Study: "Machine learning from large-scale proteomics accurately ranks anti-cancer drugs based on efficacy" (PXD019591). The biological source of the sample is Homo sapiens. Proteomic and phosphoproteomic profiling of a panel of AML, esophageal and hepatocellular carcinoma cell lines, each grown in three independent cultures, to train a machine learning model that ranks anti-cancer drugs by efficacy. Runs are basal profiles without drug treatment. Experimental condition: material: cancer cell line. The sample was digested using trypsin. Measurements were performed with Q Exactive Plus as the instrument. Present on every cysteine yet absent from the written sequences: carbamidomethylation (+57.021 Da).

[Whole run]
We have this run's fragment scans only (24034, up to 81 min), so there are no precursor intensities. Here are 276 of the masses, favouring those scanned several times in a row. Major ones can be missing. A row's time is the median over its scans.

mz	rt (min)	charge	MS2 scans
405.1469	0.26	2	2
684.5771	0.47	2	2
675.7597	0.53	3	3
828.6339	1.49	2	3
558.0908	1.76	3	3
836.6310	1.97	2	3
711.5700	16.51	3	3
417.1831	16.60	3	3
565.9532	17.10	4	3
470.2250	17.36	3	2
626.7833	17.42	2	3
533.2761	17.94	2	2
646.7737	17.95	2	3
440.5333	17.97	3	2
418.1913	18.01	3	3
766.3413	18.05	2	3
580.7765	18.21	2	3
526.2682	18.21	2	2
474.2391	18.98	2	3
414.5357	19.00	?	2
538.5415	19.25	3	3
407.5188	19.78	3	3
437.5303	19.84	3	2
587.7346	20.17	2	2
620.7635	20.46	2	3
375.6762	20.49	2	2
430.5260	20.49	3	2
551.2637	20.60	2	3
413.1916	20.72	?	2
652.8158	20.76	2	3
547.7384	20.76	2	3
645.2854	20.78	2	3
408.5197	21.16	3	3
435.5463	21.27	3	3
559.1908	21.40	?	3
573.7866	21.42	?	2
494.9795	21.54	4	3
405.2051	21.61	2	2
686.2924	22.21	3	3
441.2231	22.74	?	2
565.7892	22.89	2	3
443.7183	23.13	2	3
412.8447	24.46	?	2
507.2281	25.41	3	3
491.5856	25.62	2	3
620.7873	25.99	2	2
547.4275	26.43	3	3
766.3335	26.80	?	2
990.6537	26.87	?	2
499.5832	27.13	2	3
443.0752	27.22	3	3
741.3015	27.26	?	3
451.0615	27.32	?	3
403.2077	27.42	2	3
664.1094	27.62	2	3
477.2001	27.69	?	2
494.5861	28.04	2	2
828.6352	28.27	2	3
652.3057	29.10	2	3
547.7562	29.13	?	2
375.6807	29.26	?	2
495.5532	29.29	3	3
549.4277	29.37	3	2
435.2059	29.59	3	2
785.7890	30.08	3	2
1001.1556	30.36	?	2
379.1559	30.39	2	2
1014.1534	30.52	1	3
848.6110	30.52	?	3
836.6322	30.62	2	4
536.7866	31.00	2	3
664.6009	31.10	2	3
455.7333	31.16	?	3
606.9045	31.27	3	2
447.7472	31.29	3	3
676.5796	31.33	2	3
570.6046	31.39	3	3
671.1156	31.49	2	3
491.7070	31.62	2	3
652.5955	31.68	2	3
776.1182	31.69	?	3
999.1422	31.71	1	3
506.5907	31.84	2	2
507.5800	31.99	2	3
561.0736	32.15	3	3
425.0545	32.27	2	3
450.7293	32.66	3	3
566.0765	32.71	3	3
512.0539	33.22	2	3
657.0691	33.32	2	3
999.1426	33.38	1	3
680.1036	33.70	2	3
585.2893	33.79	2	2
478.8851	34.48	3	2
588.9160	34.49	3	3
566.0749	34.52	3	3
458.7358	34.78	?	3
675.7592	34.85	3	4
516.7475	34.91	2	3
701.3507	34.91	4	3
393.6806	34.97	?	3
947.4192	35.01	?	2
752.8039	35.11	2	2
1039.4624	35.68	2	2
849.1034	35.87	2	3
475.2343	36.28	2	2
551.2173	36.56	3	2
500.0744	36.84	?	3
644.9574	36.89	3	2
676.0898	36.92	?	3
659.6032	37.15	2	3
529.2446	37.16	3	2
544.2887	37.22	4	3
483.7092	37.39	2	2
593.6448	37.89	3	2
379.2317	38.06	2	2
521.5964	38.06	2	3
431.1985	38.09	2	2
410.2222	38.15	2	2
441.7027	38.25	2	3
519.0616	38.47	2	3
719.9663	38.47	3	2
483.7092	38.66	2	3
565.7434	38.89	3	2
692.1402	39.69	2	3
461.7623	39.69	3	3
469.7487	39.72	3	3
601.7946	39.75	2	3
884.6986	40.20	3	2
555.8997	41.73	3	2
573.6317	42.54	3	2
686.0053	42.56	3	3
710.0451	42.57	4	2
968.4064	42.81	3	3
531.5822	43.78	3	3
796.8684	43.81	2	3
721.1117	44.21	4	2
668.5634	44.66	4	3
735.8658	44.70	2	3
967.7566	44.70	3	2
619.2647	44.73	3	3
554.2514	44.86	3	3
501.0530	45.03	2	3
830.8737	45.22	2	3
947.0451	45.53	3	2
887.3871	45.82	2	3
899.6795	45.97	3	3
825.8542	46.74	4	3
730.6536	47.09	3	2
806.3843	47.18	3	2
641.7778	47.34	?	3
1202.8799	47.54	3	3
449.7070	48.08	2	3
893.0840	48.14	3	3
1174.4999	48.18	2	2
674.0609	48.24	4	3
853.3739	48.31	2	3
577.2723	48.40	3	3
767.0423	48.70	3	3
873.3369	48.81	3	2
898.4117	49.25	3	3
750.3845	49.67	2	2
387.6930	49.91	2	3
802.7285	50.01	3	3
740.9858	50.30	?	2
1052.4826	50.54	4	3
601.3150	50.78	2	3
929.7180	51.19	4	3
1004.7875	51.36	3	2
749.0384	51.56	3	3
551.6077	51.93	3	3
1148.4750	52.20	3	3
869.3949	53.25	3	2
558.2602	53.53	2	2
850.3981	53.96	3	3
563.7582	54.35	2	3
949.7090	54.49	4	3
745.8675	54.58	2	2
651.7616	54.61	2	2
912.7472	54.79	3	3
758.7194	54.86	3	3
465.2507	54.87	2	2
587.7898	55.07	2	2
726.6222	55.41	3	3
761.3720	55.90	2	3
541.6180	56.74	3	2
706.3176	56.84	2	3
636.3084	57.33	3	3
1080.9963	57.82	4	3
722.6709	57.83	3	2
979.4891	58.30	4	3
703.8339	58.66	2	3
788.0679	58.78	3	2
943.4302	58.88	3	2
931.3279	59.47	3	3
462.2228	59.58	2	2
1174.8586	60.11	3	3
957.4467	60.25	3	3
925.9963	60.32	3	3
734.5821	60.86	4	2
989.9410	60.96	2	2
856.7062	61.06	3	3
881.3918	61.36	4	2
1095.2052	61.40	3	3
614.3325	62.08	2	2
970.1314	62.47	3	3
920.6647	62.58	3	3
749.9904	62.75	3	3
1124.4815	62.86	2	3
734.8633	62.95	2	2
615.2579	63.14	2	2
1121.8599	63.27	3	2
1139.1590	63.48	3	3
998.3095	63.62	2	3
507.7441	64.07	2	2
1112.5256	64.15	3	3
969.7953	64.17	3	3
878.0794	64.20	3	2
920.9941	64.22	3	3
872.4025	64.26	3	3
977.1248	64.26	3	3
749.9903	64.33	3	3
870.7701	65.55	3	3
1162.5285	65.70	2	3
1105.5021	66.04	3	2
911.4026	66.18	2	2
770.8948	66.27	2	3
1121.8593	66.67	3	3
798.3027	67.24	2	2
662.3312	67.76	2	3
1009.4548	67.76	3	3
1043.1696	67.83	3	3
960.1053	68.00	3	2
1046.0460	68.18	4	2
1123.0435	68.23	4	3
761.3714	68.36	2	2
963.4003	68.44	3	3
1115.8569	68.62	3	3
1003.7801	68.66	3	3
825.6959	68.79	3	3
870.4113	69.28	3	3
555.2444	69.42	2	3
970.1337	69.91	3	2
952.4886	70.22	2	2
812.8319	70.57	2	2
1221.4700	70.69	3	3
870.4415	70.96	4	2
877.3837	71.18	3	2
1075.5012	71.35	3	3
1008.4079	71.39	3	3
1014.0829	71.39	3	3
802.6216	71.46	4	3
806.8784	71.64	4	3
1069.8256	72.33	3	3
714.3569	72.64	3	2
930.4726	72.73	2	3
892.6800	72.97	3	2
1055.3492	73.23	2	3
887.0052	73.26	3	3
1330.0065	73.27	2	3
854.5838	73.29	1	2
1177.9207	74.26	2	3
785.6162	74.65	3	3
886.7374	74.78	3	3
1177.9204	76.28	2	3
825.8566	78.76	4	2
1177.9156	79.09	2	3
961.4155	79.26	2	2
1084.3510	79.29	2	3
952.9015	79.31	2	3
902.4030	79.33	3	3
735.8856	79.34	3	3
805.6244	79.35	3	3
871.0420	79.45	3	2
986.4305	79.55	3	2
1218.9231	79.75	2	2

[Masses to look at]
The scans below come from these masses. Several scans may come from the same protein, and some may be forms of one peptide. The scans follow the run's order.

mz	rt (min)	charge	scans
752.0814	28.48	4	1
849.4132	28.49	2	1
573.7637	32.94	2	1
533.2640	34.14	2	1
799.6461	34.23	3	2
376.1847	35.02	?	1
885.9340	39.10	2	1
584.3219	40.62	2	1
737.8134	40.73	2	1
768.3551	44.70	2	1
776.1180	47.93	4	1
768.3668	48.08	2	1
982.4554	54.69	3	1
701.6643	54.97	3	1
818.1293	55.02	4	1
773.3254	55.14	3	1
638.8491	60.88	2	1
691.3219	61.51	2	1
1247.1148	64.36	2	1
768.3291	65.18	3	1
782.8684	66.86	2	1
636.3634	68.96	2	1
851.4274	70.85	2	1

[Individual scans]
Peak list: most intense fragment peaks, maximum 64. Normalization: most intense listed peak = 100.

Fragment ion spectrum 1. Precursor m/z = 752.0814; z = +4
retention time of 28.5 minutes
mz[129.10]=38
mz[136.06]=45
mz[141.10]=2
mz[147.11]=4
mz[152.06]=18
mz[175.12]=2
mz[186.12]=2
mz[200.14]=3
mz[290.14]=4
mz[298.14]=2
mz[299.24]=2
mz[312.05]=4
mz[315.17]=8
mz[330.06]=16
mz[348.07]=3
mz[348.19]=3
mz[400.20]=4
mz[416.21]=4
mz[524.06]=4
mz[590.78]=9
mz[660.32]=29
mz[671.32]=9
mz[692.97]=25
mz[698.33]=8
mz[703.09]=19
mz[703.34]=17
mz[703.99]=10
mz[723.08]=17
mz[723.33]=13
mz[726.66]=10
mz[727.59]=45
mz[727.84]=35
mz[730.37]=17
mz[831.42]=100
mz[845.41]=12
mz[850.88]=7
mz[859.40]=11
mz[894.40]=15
Ions assigned:
ion	m/z
y1+	147.11
y4+	348.19
y9+	831.42
y16++	850.88
y17++	894.40
b2+	200.14
b3+	315.17
b4+	416.21
b7+	730.37
y1-H2O+	129.10
y13-NH3++	698.33
y17-H3PO4++	845.41
b3-NH3+	298.14
b8-H3PO4++	400.20
parent-H3PO4++++	727.59
GK internal	186.12
parent-H3PO4++++ isotope	727.84
Interpretation: KADTEGKS[Phospho]PSHSSSNRPFT[Phospho]PPTSTGGSK - weak, 55%; or KADTEGKS[Phospho]PSHSSS[Phospho]NRPFTPPTSTGGSK - very weak, 10%; or KADTEGKS[Phospho]PSHSS[Phospho]SNRPFTPPTSTGGSK - very weak, 5%; or KADT[Phospho]EGKSPSHSSSNRPFT[Phospho]PPTSTGGSK - very weak, 5%
Localization is not certain.

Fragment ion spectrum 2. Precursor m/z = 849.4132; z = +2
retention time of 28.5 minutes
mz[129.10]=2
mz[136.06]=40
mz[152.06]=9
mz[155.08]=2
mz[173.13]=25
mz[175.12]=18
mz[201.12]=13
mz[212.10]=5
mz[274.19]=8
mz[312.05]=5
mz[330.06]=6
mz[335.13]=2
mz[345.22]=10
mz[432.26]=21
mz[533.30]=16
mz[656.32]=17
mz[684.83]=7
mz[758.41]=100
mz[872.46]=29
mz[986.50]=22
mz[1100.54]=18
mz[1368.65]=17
Ions assigned:
ion	m/z
y1+	175.12
y2+	274.19
y3+	345.22
y4+	432.26
y5+	533.30
y7+	758.41
y8+	872.46
y9+	986.50
y10+	1100.54
y12++	656.32
y13+	1368.65
y13++	684.83
b2+	201.12
a2+	173.13
GP internal	155.08
PN internal	212.10
Interpretation: TVEGPNNNNPQTSAVR - very strong, 99%

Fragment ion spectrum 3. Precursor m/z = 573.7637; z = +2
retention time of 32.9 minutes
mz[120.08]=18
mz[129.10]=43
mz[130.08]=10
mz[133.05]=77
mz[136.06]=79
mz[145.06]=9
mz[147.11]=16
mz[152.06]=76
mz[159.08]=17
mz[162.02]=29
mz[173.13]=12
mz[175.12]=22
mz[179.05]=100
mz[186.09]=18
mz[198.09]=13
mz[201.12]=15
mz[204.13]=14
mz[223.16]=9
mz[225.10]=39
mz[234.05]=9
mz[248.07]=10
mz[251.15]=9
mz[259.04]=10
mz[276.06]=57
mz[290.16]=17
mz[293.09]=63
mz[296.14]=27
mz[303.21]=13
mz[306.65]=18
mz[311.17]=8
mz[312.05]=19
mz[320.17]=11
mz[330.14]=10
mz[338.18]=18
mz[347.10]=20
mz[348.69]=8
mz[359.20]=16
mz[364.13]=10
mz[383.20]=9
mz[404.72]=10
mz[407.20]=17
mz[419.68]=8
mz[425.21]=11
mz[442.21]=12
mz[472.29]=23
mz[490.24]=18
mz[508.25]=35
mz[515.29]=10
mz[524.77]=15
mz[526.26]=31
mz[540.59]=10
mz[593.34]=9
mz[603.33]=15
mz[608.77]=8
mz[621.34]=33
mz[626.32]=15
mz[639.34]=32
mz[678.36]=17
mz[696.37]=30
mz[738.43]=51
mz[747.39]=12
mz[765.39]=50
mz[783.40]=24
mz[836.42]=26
Ions assigned:
ion	m/z
y1+	179.05
y2+	293.09
y3+	364.13
b2+	225.10
b3+	338.18
b4+	425.21
b5+	526.26
b6+	639.34
b6++	320.17
b7+	696.37
b7++	348.69
b8+	783.40
y2-NH3+	276.06
y3-NH3+	347.10
b4-H2O+	407.20
b5-H2O+	508.25
b6-H2O+	621.34
b6-H2O++	311.17
b7-H2O+	678.36
b8-H2O+	765.39
b8-H2O++	383.20
b9-H2O+	836.42
GS internal	145.06
SA internal	159.08
SL-CO internal	173.13
AN internal	186.09
SL internal	201.12
GSAN internal	330.14
Interpretation: HSLSTLGSANC - very strong, 99%

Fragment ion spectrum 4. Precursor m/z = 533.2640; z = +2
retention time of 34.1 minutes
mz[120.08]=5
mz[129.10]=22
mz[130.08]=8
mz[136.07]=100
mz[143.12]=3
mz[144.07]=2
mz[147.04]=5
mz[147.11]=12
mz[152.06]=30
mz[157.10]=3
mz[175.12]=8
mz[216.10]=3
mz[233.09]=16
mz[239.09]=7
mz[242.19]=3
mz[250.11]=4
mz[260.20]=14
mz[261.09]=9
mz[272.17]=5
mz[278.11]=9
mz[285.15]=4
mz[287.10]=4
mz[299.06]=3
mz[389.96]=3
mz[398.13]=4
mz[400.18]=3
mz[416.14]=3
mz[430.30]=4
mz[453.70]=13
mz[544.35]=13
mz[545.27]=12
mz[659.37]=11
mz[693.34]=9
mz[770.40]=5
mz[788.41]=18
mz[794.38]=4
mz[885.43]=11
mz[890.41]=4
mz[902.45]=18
Ions assigned:
ion	m/z
y1+	147.11
y2+	260.20
y4+	430.30
y5+	544.35
y6+	659.37
y7+	788.41
y8+	902.45
b2+	278.11
y1-H2O+	129.10
y1-NH3+	130.08
y2-H2O+	242.19
y7-H2O+	770.40
y8-NH3+	885.43
b2-NH3+	261.09
NGI internal	285.15
DNG internal	287.10
DNGI internal	400.18
EDNG internal	416.14
imm Y	136.07
Interpretation: YNEDNGIIK - very strong, 99%

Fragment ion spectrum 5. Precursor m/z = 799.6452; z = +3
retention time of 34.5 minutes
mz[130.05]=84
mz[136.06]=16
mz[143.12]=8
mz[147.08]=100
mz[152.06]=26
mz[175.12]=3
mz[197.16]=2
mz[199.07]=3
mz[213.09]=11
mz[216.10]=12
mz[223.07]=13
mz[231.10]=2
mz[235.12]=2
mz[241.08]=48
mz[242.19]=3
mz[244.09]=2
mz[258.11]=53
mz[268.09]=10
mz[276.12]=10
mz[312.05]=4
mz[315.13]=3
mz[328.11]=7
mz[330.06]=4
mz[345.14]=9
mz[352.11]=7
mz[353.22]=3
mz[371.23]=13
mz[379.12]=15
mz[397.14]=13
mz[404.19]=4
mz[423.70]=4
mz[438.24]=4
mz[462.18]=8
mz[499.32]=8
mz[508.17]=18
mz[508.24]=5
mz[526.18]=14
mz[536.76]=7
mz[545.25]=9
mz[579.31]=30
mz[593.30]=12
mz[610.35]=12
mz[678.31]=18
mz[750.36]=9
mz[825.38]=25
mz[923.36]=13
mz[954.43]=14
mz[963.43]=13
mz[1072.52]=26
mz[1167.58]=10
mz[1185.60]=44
Ions assigned:
ion	m/z
y1+	147.08
y2+	276.12
b2+	242.19
b3+	371.23
b4+	499.32
b8++	508.24
b9+	1072.52
b9++	536.76
b10+	1185.60
b10++	593.30
y1-NH3+	130.05
y2-H2O+	258.11
b3-H2O+	353.22
b5-H2O+	610.35
b10-H2O+	1167.58
b15-H2O++	923.36
SQ internal	216.10
SQE internal	345.14
Interpretation: KLEKEEEEGISQES[Phospho]S[Phospho]EEEQ - weak, 45%; or KLEKEEEEGIS[Phospho]QESS[Phospho]EEEQ - very weak, 25%; or KLEKEEEEGIS[Phospho]QES[Phospho]SEEEQ - very weak, 20%
Localization is not certain.

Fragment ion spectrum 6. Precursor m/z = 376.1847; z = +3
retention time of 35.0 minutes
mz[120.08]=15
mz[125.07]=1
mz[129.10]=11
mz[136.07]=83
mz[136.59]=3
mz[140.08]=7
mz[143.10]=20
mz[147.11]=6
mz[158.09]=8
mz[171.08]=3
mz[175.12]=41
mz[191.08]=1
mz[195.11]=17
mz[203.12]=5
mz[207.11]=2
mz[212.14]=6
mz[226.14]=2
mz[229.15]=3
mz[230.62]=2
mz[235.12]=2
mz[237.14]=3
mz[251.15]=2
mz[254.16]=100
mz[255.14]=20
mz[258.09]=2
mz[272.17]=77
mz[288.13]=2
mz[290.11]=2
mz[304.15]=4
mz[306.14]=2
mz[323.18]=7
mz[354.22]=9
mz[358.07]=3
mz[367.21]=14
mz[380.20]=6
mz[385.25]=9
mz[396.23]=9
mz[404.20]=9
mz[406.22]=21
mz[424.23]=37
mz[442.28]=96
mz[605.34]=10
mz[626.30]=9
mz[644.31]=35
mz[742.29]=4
Ions assigned:
ion	m/z
y1+	175.12
y2+	272.17
y2++	136.59
y3+	385.25
y4+	442.28
y5+	605.34
b2+	254.16
b6+	742.29
y1-NH3+	158.09
b2-NH3+	237.14
b3-H3PO4+	323.18
b4-H3PO4+	424.23
b6-H3PO4+	644.31
imm Y	136.07
Interpretation: RPS[Phospho]TYGIPR - moderate, 75%; or RPST[Phospho]YGIPR - very weak, 25%
Localization is not certain.

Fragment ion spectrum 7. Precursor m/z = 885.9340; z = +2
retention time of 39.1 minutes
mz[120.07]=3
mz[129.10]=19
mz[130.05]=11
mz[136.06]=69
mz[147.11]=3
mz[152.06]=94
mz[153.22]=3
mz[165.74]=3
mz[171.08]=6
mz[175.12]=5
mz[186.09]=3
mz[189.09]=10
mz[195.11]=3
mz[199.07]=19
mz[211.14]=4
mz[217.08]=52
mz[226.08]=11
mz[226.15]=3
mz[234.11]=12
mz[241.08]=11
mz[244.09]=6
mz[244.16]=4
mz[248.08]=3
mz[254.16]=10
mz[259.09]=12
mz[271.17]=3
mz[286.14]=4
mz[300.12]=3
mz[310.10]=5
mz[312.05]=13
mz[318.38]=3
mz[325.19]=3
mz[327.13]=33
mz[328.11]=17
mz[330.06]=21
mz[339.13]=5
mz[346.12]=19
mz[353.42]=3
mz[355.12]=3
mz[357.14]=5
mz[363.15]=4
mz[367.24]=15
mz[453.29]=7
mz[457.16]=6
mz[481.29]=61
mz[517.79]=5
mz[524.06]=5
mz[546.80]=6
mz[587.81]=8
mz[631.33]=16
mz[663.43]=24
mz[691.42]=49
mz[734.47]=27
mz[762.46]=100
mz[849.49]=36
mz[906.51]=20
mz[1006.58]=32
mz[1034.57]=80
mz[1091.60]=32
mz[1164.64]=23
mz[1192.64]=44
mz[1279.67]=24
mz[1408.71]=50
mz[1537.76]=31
Ions assigned:
ion	m/z
y1+	120.07
y2+	234.11
y3+	363.15
b3+	367.24
b4+	481.29
b6+	691.42
b7+	762.46
b8+	849.49
b9+	906.51
b10+	1034.57
b10++	517.79
b11+	1091.60
b12+	1192.64
b13+	1279.67
b14+	1408.71
b15+	1537.76
y2-NH3+	217.08
y3-NH3+	346.12
b12-H2O++	587.81
b13-H2O++	631.33
a4+	453.29
a6+	663.43
a7+	734.47
a10+	1006.58
a12+	1164.64
TS-H2O internal	171.08
GQ internal	186.09
TS internal	189.09
PL internal	211.14
EN-H2O internal	226.08
EE-H2O internal	241.08
EN internal	244.09
EE internal	259.09
PLN internal	325.19
Interpretation: RPLNPLASGQGTSEENT - very strong, 99%

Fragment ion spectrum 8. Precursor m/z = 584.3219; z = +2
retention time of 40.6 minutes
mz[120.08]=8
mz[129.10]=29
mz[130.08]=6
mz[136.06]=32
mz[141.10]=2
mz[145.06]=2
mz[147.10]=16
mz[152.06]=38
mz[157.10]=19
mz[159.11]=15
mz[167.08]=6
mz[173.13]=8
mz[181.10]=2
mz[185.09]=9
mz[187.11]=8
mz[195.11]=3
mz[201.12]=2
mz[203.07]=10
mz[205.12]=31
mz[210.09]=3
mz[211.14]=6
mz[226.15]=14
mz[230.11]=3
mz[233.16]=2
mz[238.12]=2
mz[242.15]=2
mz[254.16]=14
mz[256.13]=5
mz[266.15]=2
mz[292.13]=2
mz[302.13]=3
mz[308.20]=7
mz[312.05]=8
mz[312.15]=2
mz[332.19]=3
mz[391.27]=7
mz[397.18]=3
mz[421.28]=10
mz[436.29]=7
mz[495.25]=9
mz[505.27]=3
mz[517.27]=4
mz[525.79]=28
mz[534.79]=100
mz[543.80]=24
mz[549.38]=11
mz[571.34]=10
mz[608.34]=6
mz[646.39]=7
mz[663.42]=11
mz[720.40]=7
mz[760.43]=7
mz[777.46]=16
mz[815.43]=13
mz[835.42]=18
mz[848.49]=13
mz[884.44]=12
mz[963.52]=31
Ions assigned:
ion	m/z
y2+	205.12
b2+	226.15
b4+	436.29
b5+	549.38
b6+	663.42
b7+	777.46
b8+	848.49
b9+	963.52
b10++	525.79
y2-H2O+	187.11
y3-H2O+	302.13
b6-NH3+	646.39
b7-NH3+	760.43
b10-NH3++	517.27
PPL internal	308.20
PPLL internal	421.28
Interpretation: KPPLLNNADSV - very strong, 99%

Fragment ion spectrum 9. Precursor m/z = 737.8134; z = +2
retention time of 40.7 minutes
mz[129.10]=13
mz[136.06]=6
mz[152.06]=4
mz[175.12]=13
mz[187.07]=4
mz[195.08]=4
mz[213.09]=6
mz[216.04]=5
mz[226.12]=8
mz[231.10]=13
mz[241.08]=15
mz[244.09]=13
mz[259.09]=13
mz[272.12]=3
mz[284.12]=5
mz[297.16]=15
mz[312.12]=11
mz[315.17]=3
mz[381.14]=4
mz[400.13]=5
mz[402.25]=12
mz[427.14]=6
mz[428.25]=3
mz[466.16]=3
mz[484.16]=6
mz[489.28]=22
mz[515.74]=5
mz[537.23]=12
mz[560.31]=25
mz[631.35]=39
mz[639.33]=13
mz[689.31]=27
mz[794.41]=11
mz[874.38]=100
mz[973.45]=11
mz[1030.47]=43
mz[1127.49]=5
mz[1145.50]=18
Ions assigned:
ion	m/z
y1+	175.12
y4+	402.25
y5+	489.28
y6+	560.31
y7+	631.35
y8+	874.38
y9+	973.45
y10+	1030.47
y10++	515.74
y11+	1145.50
b2+	259.09
y11-H2O+	1127.49
b2-H2O+	241.08
b3-H2O+	312.12
b4-H2O+	427.14
b5-H2O+	484.16
a2+	231.10
AD internal	187.07
ADG internal	244.09
DGV internal	272.12
SGGL internal	315.17
GVY[Phospho] internal	400.13
imm Y(ph)	216.04
Interpretation: EEADGVY[Phospho]AASGGLR - very strong, 99%

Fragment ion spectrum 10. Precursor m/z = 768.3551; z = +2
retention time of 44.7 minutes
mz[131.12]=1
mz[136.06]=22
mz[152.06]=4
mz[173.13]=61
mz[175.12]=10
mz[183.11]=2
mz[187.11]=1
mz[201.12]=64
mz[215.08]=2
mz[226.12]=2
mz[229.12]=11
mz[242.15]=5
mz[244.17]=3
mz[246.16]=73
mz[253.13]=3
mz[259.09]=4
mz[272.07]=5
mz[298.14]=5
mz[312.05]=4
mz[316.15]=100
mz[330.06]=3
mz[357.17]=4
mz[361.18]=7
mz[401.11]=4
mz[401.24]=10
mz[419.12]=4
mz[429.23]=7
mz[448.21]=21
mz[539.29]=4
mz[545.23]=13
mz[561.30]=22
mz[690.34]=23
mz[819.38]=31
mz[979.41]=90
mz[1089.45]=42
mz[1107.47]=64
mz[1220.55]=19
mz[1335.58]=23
Ions assigned:
ion	m/z
y1+	175.12
y2+	246.16
y3+	361.18
y4+	448.21
y5+	561.30
y6+	690.34
y7+	819.38
y8+	979.41
y9+	1107.47
y10+	1220.55
y11+	1335.58
b2+	201.12
b3+	316.15
b4+	429.23
y9-H2O+	1089.45
y9-H2O++	545.23
b2-H2O+	183.11
b3-H2O+	298.14
a2+	173.13
a4+	401.24
LD internal	229.12
IQ internal	242.15
EE internal	259.09
DIQ internal	357.17
CEE-H2O internal	401.11
CEE internal	419.12
Interpretation: SLDIQCEELSDAR - very strong, 99%

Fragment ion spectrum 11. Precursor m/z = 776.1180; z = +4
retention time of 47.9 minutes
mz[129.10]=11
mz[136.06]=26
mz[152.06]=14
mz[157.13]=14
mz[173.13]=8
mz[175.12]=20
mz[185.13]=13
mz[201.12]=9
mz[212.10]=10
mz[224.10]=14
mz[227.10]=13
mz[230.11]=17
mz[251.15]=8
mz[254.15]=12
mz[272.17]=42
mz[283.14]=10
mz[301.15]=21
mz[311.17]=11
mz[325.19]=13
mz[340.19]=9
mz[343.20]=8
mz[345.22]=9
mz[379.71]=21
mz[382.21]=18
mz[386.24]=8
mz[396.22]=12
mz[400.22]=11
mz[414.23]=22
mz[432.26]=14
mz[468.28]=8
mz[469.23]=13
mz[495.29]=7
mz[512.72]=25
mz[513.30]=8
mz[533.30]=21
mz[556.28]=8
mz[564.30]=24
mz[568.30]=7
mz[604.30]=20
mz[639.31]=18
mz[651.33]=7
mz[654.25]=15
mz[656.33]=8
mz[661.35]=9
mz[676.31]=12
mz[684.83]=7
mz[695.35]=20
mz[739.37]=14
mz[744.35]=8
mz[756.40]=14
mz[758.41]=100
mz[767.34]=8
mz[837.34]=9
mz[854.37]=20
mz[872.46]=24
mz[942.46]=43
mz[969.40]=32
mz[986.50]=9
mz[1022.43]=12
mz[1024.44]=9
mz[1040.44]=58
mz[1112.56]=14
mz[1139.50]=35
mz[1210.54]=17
Against scan 2, the neutral mass is about 1403.63 Da heavier. Shared peaks include scan 2's y3+, y4+, y5+, y7+, y8+, y9+, y12++ and y13++.
Ions assigned:
ion	m/z
y1+	175.12
y3+	345.22
y4+	432.26
y5+	533.30
y6+	661.35
y7+	758.41
y7++	379.71
y8+	872.46
y9+	986.50
y12++	656.33
y13++	684.83
b8+	837.34
y13-NH3++	676.31
b3-H3PO4+	224.10
b8-H3PO4+	739.37
b12-H3PO4++	604.30
b14-H2O++	744.35
PEI internal	340.19
PEIE internal	469.23
PEIEV internal	568.30
Interpretation: S[Phospho]PGSNSKVPEIEVTVEGPNNNNPQTSAVR - moderate, 70%; or SPGSNS[Phospho]KVPEIEVTVEGPNNNNPQTSAVR - very weak, 10%; or SPGS[Phospho]NSKVPEIEVTVEGPNNNNPQTSAVR - very weak, 10%
Localization is not certain.

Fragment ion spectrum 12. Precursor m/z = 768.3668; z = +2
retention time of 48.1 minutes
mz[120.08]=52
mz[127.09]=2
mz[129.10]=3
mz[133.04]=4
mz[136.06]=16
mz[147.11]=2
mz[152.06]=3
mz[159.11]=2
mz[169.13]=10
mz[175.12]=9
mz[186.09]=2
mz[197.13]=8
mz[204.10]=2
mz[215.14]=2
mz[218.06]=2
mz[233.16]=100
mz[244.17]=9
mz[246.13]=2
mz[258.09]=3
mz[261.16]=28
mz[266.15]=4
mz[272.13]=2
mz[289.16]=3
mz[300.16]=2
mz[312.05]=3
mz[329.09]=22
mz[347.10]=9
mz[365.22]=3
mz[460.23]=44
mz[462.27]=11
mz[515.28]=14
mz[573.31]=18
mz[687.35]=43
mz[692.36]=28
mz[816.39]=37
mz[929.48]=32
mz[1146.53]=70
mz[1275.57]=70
Ions assigned:
ion	m/z
y1+	175.12
y2+	289.16
y4+	460.23
y5+	573.31
y6+	687.35
y7+	816.39
y8+	929.48
y10+	1146.53
y11+	1275.57
b2+	261.16
y2-NH3+	272.13
a2+	233.16
GC internal	218.06
IEG internal	300.16
EGC-H2O internal	329.09
EGC internal	347.10
imm F	120.08
imm C(cam)	133.04
Interpretation: FIEGCLENLGNNR - very strong, 99%

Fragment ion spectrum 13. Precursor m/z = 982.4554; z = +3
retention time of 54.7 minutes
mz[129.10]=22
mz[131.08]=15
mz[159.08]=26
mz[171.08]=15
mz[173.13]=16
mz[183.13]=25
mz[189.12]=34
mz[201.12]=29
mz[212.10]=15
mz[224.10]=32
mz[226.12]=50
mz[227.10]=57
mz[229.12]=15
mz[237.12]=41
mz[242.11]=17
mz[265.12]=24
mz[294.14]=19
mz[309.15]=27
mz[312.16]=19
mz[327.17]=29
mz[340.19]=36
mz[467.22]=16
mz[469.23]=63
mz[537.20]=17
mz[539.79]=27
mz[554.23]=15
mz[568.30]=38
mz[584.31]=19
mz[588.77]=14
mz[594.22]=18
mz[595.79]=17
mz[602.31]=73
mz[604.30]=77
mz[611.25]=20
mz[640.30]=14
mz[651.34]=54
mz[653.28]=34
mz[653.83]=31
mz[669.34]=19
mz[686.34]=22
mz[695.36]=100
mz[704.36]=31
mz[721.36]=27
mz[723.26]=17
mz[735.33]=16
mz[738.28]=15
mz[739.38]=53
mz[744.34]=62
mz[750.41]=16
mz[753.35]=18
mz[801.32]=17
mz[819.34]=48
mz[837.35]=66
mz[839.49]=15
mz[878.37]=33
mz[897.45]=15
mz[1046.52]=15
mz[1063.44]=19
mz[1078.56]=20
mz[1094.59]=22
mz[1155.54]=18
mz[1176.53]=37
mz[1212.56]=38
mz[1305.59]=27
Ions assigned:
ion	m/z
y2+	189.12
y6+	602.31
y11+	1155.54
y12+	1212.56
b3+	242.11
b7+	738.28
b8+	837.35
b10+	1063.44
b11+	1176.53
b11++	588.77
b12+	1305.59
b12++	653.28
b14++	753.35
y6-H2O+	584.31
b3-H2O+	224.10
b7-H3PO4+	640.30
b8-H3PO4+	739.38
b8-H2O+	819.34
b11-H3PO4+	1078.56
b11-H3PO4++	539.79
b12-H3PO4++	604.30
b13-H3PO4++	653.83
b14-H3PO4++	704.36
b14-H2O++	744.34
SA-CO internal	131.08
SA internal	159.08
VT-CO internal	173.13
VT internal	201.12
PN internal	212.10
PQ internal	226.12
PE internal	227.10
EV internal	229.12
PQT-H2O internal	309.15
PQT internal	327.17
PEI internal	340.19
PEIE internal	469.23
PNNNN internal	554.23
PEIEV internal	568.30
PEIEVT internal	669.34
Interpretation: SPGSNS[Phospho]KVPEIEVTVEGPNNNNPQTSAV - very weak, 35%; or SPGS[Phospho]NSKVPEIEVTVEGPNNNNPQTSAV - very weak, 25%; or S[Phospho]PGSNSKVPEIEVTVEGPNNNNPQTSAV - very weak, 25%
Localization is not certain.

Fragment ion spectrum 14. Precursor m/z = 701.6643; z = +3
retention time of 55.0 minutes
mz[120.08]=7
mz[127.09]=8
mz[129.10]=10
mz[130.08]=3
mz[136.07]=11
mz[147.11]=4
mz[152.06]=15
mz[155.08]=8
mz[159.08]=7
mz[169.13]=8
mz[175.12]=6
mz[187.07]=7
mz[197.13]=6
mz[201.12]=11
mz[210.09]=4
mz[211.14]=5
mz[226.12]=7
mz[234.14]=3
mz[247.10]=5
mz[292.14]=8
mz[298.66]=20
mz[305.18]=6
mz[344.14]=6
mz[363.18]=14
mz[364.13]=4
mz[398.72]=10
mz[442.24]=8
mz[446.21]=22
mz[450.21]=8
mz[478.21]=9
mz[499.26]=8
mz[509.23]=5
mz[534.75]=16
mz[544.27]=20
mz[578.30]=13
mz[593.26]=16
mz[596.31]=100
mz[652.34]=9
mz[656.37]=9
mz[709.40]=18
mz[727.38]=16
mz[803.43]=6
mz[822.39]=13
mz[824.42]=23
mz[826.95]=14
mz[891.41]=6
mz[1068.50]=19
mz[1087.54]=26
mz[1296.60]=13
Ions assigned:
ion	m/z
y1+	147.11
y3+	305.18
y4+	442.24
y5+	499.26
y6+	596.31
y6++	298.66
y7+	709.40
y8+	824.42
b2+	211.14
y1-H2O+	129.10
y1-NH3+	130.08
y6-H2O+	578.30
b7-H3PO4+	727.38
b10-H3PO4+	1068.50
b12-H3PO4+	1296.60
PG-CO internal	127.09
PG internal	155.08
PGH internal	292.14
DLD internal	344.14
PGHA internal	363.18
VS[Phospho]P internal	364.13
PGHAS internal	450.21
imm F	120.08
Interpretation: IPSNFVS[Phospho]PEDLDIPGHASK - strong, 90%; or IPS[Phospho]NFVSPEDLDIPGHASK - very weak, 10%
Localization is not certain.

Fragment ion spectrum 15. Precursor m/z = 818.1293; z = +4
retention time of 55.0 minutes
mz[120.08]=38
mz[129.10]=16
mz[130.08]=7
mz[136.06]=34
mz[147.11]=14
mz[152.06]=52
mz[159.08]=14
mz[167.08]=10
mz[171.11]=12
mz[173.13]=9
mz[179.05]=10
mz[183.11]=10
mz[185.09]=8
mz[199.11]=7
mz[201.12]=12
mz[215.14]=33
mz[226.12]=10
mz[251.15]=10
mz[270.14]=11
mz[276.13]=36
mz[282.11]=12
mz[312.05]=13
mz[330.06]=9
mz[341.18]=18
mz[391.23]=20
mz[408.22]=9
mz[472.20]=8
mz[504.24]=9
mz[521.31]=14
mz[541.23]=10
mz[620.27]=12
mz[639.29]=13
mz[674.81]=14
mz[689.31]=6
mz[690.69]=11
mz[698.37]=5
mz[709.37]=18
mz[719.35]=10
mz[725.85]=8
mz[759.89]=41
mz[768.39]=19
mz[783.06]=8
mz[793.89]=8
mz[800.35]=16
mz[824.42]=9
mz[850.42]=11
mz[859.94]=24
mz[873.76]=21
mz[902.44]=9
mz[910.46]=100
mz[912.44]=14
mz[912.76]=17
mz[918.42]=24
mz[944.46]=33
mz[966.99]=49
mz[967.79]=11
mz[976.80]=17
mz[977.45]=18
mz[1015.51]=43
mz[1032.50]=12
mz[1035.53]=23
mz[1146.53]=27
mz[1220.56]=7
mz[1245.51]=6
Ions assigned:
ion	m/z
y1+	147.11
y3+	391.23
y13++	709.37
y15++	824.42
y16++	859.94
y17++	910.46
y19++	1035.53
y19+++	690.69
y24+++	873.76
y26+++	944.46
b2+	159.08
y1-H2O+	129.10
y1-NH3+	130.08
b4-H3PO4+	341.18
b12-H3PO4++	620.27
imm F	120.08
Interpretation: ASLS[Phospho]PDASDFEHITAETPSRPLSSTSNPFK - strong, 85%; or ASLSPDAS[Phospho]DFEHITAETPSRPLSSTSNPFK - very weak, 5%
Localization is not certain.

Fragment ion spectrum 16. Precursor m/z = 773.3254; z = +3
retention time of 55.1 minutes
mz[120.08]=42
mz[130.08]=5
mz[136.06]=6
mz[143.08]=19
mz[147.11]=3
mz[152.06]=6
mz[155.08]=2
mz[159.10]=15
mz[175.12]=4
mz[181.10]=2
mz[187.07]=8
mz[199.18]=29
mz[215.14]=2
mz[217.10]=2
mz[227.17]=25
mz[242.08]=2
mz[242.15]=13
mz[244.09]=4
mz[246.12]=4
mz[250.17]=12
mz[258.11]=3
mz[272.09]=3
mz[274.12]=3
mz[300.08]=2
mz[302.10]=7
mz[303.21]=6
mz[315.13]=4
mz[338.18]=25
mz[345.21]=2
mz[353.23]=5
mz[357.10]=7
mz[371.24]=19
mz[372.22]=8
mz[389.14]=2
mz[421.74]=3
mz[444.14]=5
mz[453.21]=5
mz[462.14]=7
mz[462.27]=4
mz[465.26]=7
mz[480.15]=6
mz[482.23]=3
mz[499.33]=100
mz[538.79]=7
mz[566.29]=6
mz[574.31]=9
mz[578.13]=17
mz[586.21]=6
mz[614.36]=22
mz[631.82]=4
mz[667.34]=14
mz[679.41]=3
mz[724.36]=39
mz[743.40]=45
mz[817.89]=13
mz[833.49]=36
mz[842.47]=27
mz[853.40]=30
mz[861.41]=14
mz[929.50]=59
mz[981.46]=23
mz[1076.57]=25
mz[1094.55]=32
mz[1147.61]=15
Ions assigned:
ion	m/z
y1+	147.11
y2+	303.21
y4+	499.33
y4++	250.17
y5+	614.36
y6+	743.40
y7+	842.47
y7++	421.74
y8+	929.50
y8++	465.26
y9+	1076.57
y9++	538.79
y10+	1147.61
y10++	574.31
y11++	631.82
y12++	667.34
y14++	817.89
y15++	861.41
b2+	143.08
b4+	315.13
b7-H3PO4+	586.21
DA internal	187.07
AGD internal	244.09
SW-CO internal	246.12
ADA internal	258.11
SW internal	274.12
DAD internal	302.10
PVR internal	353.23
DSW internal	389.14
imm F	120.08
Interpretation: AAGDS[Phospho]DSWDADAFSVEDPVRK - strong, 95%

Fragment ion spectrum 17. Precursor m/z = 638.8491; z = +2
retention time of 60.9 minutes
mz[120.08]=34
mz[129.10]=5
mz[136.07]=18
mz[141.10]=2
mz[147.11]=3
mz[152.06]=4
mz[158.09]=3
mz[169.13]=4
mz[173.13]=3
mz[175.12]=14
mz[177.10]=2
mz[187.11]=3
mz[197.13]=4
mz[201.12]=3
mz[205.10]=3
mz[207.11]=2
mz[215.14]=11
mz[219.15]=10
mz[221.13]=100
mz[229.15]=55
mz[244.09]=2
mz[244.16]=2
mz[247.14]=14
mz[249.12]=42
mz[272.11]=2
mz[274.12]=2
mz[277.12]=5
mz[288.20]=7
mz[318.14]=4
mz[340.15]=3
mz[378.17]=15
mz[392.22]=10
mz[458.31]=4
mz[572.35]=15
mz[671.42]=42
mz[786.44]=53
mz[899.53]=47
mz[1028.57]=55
Ions assigned:
ion	m/z
y1+	175.12
y2+	288.20
y4+	458.31
y5+	572.35
y6+	671.42
y7+	786.44
y8+	899.53
y9+	1028.57
b2+	249.12
b3+	378.17
y1-NH3+	158.09
a2+	221.13
FE internal	277.12
imm F	120.08
Interpretation: TFEIDVNGILR - very strong, 99%

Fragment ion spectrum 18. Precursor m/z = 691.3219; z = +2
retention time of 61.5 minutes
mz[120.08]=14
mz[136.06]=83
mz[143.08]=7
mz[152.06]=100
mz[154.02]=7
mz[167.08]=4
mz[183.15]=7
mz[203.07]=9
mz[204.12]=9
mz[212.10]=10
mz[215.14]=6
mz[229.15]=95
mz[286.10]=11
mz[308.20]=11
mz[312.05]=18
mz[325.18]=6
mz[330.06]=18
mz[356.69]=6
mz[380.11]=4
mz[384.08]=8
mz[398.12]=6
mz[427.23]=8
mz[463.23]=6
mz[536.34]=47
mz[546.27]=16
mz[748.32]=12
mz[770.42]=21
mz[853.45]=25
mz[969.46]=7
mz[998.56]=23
Ions assigned:
ion	m/z
y2+	229.15
y5+	536.34
y9+	998.56
b2+	203.07
b3+	384.08
b3-H3PO4+	286.10
b7-H3PO4+	748.32
PPL internal	308.20
PEVH internal	463.23
Interpretation: SDT[Phospho]PEVHPPLPI - moderate, 65%

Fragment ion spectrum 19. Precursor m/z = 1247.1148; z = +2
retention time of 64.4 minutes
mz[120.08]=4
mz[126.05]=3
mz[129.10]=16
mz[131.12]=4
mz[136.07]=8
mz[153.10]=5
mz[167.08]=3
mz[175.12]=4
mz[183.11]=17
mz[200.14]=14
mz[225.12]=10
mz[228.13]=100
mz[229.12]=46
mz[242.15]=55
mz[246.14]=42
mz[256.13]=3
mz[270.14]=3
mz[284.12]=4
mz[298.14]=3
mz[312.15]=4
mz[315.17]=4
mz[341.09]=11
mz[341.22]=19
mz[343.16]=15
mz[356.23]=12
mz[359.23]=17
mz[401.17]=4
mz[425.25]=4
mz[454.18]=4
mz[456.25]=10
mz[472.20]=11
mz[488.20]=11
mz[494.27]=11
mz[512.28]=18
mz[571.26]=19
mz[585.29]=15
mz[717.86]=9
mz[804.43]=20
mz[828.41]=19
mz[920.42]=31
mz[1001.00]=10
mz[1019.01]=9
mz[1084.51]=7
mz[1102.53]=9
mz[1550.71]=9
Ions assigned:
ion	m/z
y2+	246.14
y3+	359.23
b3+	356.23
b8+	920.42
b15+	1550.71
y2-H2O+	228.13
y2-NH3+	229.12
y3-H2O+	341.22
b4-H2O+	425.25
b5-H3PO4+	512.28
b20-H3PO4++	1019.01
INS internal	315.17
DLN internal	343.16
GVED internal	401.17
DLNI internal	456.25
EDLN internal	472.20
Interpretation: KINSS[Phospho]PNVNTTASGVEDLNIIQV - moderate, 65%; or KINS[Phospho]SPNVNTTASGVEDLNIIQV - very weak, 20%
Localization is not certain.

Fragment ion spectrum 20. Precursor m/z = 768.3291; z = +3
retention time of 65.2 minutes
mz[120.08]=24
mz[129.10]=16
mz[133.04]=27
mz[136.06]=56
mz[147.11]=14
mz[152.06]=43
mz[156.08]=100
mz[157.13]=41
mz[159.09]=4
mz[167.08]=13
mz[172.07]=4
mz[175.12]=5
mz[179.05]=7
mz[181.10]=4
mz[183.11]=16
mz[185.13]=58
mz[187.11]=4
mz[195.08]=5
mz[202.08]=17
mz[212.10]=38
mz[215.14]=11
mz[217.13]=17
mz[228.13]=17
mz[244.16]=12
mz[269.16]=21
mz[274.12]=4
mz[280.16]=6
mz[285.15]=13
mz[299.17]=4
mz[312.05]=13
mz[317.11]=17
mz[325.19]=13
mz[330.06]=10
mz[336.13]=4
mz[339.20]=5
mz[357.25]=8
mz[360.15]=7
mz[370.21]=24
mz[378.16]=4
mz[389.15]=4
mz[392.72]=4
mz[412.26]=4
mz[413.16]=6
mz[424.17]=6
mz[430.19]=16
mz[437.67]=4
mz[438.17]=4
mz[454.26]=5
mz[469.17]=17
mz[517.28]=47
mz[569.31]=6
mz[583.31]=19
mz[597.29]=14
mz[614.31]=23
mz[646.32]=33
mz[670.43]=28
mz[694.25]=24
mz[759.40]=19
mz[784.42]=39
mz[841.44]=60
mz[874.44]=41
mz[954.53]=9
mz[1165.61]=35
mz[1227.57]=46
Ions assigned:
ion	m/z
y1+	156.08
y2+	269.16
y3+	370.21
y4+	517.28
y5+	646.32
y6+	759.40
y7+	874.44
b2+	185.13
b4+	412.26
b6+	614.31
b6-NH3+	597.29
a2+	157.13
AIN internal	299.17
NSD internal	317.11
EFT-H2O internal	360.15
EFT internal	378.16
DLC internal	389.15
INSD internal	430.19
imm F	120.08
imm C(cam)	133.04
Interpretation: LAINSDLCCS[Phospho]SQDLEFTLH - moderate, 70%; or LAINSDLCCSS[Phospho]QDLEFTLH - very weak, 30%
Localization is not certain.

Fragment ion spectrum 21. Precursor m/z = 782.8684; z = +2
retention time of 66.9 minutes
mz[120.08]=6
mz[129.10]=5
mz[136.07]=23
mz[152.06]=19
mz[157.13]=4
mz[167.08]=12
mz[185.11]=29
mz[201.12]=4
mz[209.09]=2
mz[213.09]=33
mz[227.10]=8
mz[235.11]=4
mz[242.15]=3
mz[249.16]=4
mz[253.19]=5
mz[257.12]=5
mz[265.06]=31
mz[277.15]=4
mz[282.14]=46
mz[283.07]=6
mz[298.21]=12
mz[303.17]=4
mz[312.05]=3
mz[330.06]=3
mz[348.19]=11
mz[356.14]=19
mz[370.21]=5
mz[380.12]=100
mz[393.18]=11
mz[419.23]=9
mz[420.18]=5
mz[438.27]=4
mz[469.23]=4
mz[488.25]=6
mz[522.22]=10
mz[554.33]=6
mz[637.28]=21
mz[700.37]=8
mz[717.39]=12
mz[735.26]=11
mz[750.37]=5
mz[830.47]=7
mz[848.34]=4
Ions assigned:
ion	m/z
y2+	283.07
y3+	380.12
y6+	735.26
y7+	848.34
b3+	298.21
b7+	717.39
b8+	830.47
y2-H2O+	265.06
y3-H3PO4+	282.14
y6-H3PO4+	637.28
y7-H3PO4+	750.37
b7-NH3+	700.37
a2+	157.13
PE-H2O internal	209.09
PE internal	227.10
YA internal	235.11
QL internal	242.15
LY-CO internal	249.16
AGQ internal	257.12
LY internal	277.15
ALY internal	348.19
PEE internal	356.14
AGQL internal	370.21
ALYA internal	419.23
LPEE internal	469.23
Interpretation: LALYAGQLPEEPS[Phospho]P - strong, 85%

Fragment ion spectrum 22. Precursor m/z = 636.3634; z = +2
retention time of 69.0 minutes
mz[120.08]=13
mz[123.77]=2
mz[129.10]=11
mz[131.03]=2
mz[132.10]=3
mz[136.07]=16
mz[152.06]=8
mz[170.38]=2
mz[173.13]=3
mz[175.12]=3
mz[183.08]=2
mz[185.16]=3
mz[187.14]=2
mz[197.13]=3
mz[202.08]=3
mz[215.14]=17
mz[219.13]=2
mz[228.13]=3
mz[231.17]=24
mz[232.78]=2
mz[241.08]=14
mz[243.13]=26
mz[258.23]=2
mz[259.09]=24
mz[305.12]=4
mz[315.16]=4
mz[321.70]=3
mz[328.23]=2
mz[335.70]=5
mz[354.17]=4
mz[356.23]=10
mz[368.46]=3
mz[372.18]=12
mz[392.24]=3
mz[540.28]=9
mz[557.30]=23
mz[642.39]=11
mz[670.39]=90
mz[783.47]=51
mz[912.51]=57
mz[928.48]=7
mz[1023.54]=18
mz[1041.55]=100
Ions assigned:
ion	m/z
y2+	231.17
b4+	356.23
b6+	557.30
b7+	670.39
b7++	335.70
b8+	783.47
b8++	392.24
b9+	912.51
b10+	1041.55
b6-NH3+	540.28
b10-H2O+	1023.54
a4+	328.23
a7+	642.39
SN internal	202.08
LE-CO internal	215.14
NI internal	228.13
EE-H2O internal	241.08
LE internal	243.13
EE internal	259.09
ISN internal	315.16
LEE-H2O internal	354.17
LEE internal	372.18
Interpretation: KGGISNILEELV - very strong, 99%

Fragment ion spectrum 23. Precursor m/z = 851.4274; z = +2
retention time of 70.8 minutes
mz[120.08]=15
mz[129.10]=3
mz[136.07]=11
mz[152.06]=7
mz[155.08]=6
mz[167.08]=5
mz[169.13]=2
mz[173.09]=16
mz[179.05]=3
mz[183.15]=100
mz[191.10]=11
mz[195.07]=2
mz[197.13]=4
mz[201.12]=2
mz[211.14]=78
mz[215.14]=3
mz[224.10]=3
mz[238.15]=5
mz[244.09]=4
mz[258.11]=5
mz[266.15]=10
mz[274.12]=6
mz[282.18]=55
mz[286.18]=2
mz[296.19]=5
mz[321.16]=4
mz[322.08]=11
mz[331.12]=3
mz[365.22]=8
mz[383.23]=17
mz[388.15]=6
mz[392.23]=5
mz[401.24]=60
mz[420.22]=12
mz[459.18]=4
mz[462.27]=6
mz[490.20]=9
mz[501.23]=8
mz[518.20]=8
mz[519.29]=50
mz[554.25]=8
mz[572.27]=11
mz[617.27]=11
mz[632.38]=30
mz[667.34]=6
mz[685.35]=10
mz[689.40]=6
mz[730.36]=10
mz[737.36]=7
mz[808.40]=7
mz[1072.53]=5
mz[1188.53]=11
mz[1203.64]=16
Ions assigned:
ion	m/z
y2+	191.10
y4+	401.24
b2+	155.08
b3+	322.08
b5+	518.20
b6+	617.27
b7+	730.36
b12+	1188.53
y2-H2O+	173.09
y3-H2O+	286.18
y4-H2O+	383.23
b3-H3PO4+	224.10
b4-H3PO4+	321.16
b5-H3PO4+	420.22
b6-H3PO4+	519.29
b7-H3PO4+	632.38
b8-H3PO4+	689.40
b13-H3PO4+	1203.64
a5+	490.20
ALP internal	282.18
PVV internal	296.19
SQD internal	331.12
GSQD internal	388.15
Interpretation: GPS[Phospho]PVVLGSQDALPIAT - very strong, 99%

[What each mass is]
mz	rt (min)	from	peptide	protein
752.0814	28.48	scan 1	KADTEGKS[Phospho]PSHSSSNRPFT[Phospho]PPTSTGGSK (uncertain)	MED1, if the peptide is right
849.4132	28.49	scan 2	TVEGPNNNNPQTSAVR	GTF2I
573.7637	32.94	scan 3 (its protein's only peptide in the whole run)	HSLSTLGSANC	HSPA14 (rests on one peptide)
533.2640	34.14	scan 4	YNEDNGIIK	RPL4
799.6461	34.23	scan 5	KLEKEEEEGISQES[Phospho]S[Phospho]EEEQ (site uncertain)	HMGA1
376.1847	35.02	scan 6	RPS[Phospho]TYGIPR (site uncertain)	GTF2I
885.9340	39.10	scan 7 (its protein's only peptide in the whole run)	RPLNPLASGQGTSEENT	ERO1A (rests on one peptide)
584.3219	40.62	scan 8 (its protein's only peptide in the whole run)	KPPLLNNADSV	PARP1 (rests on one peptide)
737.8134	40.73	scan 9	EEADGVY[Phospho]AASGGLR	FES
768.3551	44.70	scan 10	SLDIQCEELSDAR	RNH1
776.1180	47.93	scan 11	S[Phospho]PGSNSKVPEIEVTVEGPNNNNPQTSAVR (site uncertain)	GTF2I
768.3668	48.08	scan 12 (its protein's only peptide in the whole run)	FIEGCLENLGNNR	USP34 (rests on one peptide)
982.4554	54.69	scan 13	SPGSNS[Phospho]KVPEIEVTVEGPNNNNPQTSAV (site uncertain)	GTF2I
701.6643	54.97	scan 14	IPSNFVS[Phospho]PEDLDIPGHASK (site uncertain)	PTPN7
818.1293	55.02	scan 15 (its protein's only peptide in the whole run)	ASLS[Phospho]PDASDFEHITAETPSRPLSSTSNPFK (site uncertain)	SPECC1 (rests on one peptide)
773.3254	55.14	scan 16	AAGDS[Phospho]DSWDADAFSVEDPVRK	EIF3J
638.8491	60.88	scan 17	TFEIDVNGILR	HSPA5
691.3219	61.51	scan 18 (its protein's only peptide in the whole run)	SDT[Phospho]PEVHPPLPI (uncertain)	KMT2A, if the peptide is right (rests on one peptide)
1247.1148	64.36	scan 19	KINSS[Phospho]PNVNTTASGVEDLNIIQV (site uncertain)	GTF2I
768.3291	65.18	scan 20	LAINSDLCCS[Phospho]SQDLEFTLH (site uncertain)	PPP1R3D
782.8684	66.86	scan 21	LALYAGQLPEEPS[Phospho]P	PTPN7
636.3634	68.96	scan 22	KGGISNILEELV	CCT4
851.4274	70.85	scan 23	GPS[Phospho]PVVLGSQDALPIAT	FCHO1

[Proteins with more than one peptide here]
- Scans 2, 6, 11, 13 and 19: 5 peptides of General transcription factor II-I (GTF2I, P78347). These scans cover residues 410-418, 674-702 and 827-849 of its 998 residues.
- Scans 14 and 21: 2 peptides of Tyrosine-protein phosphatase non-receptor type 7 (PTPN7, P35236). These scans cover residues 104-122 and 347-360 of its 360 residues.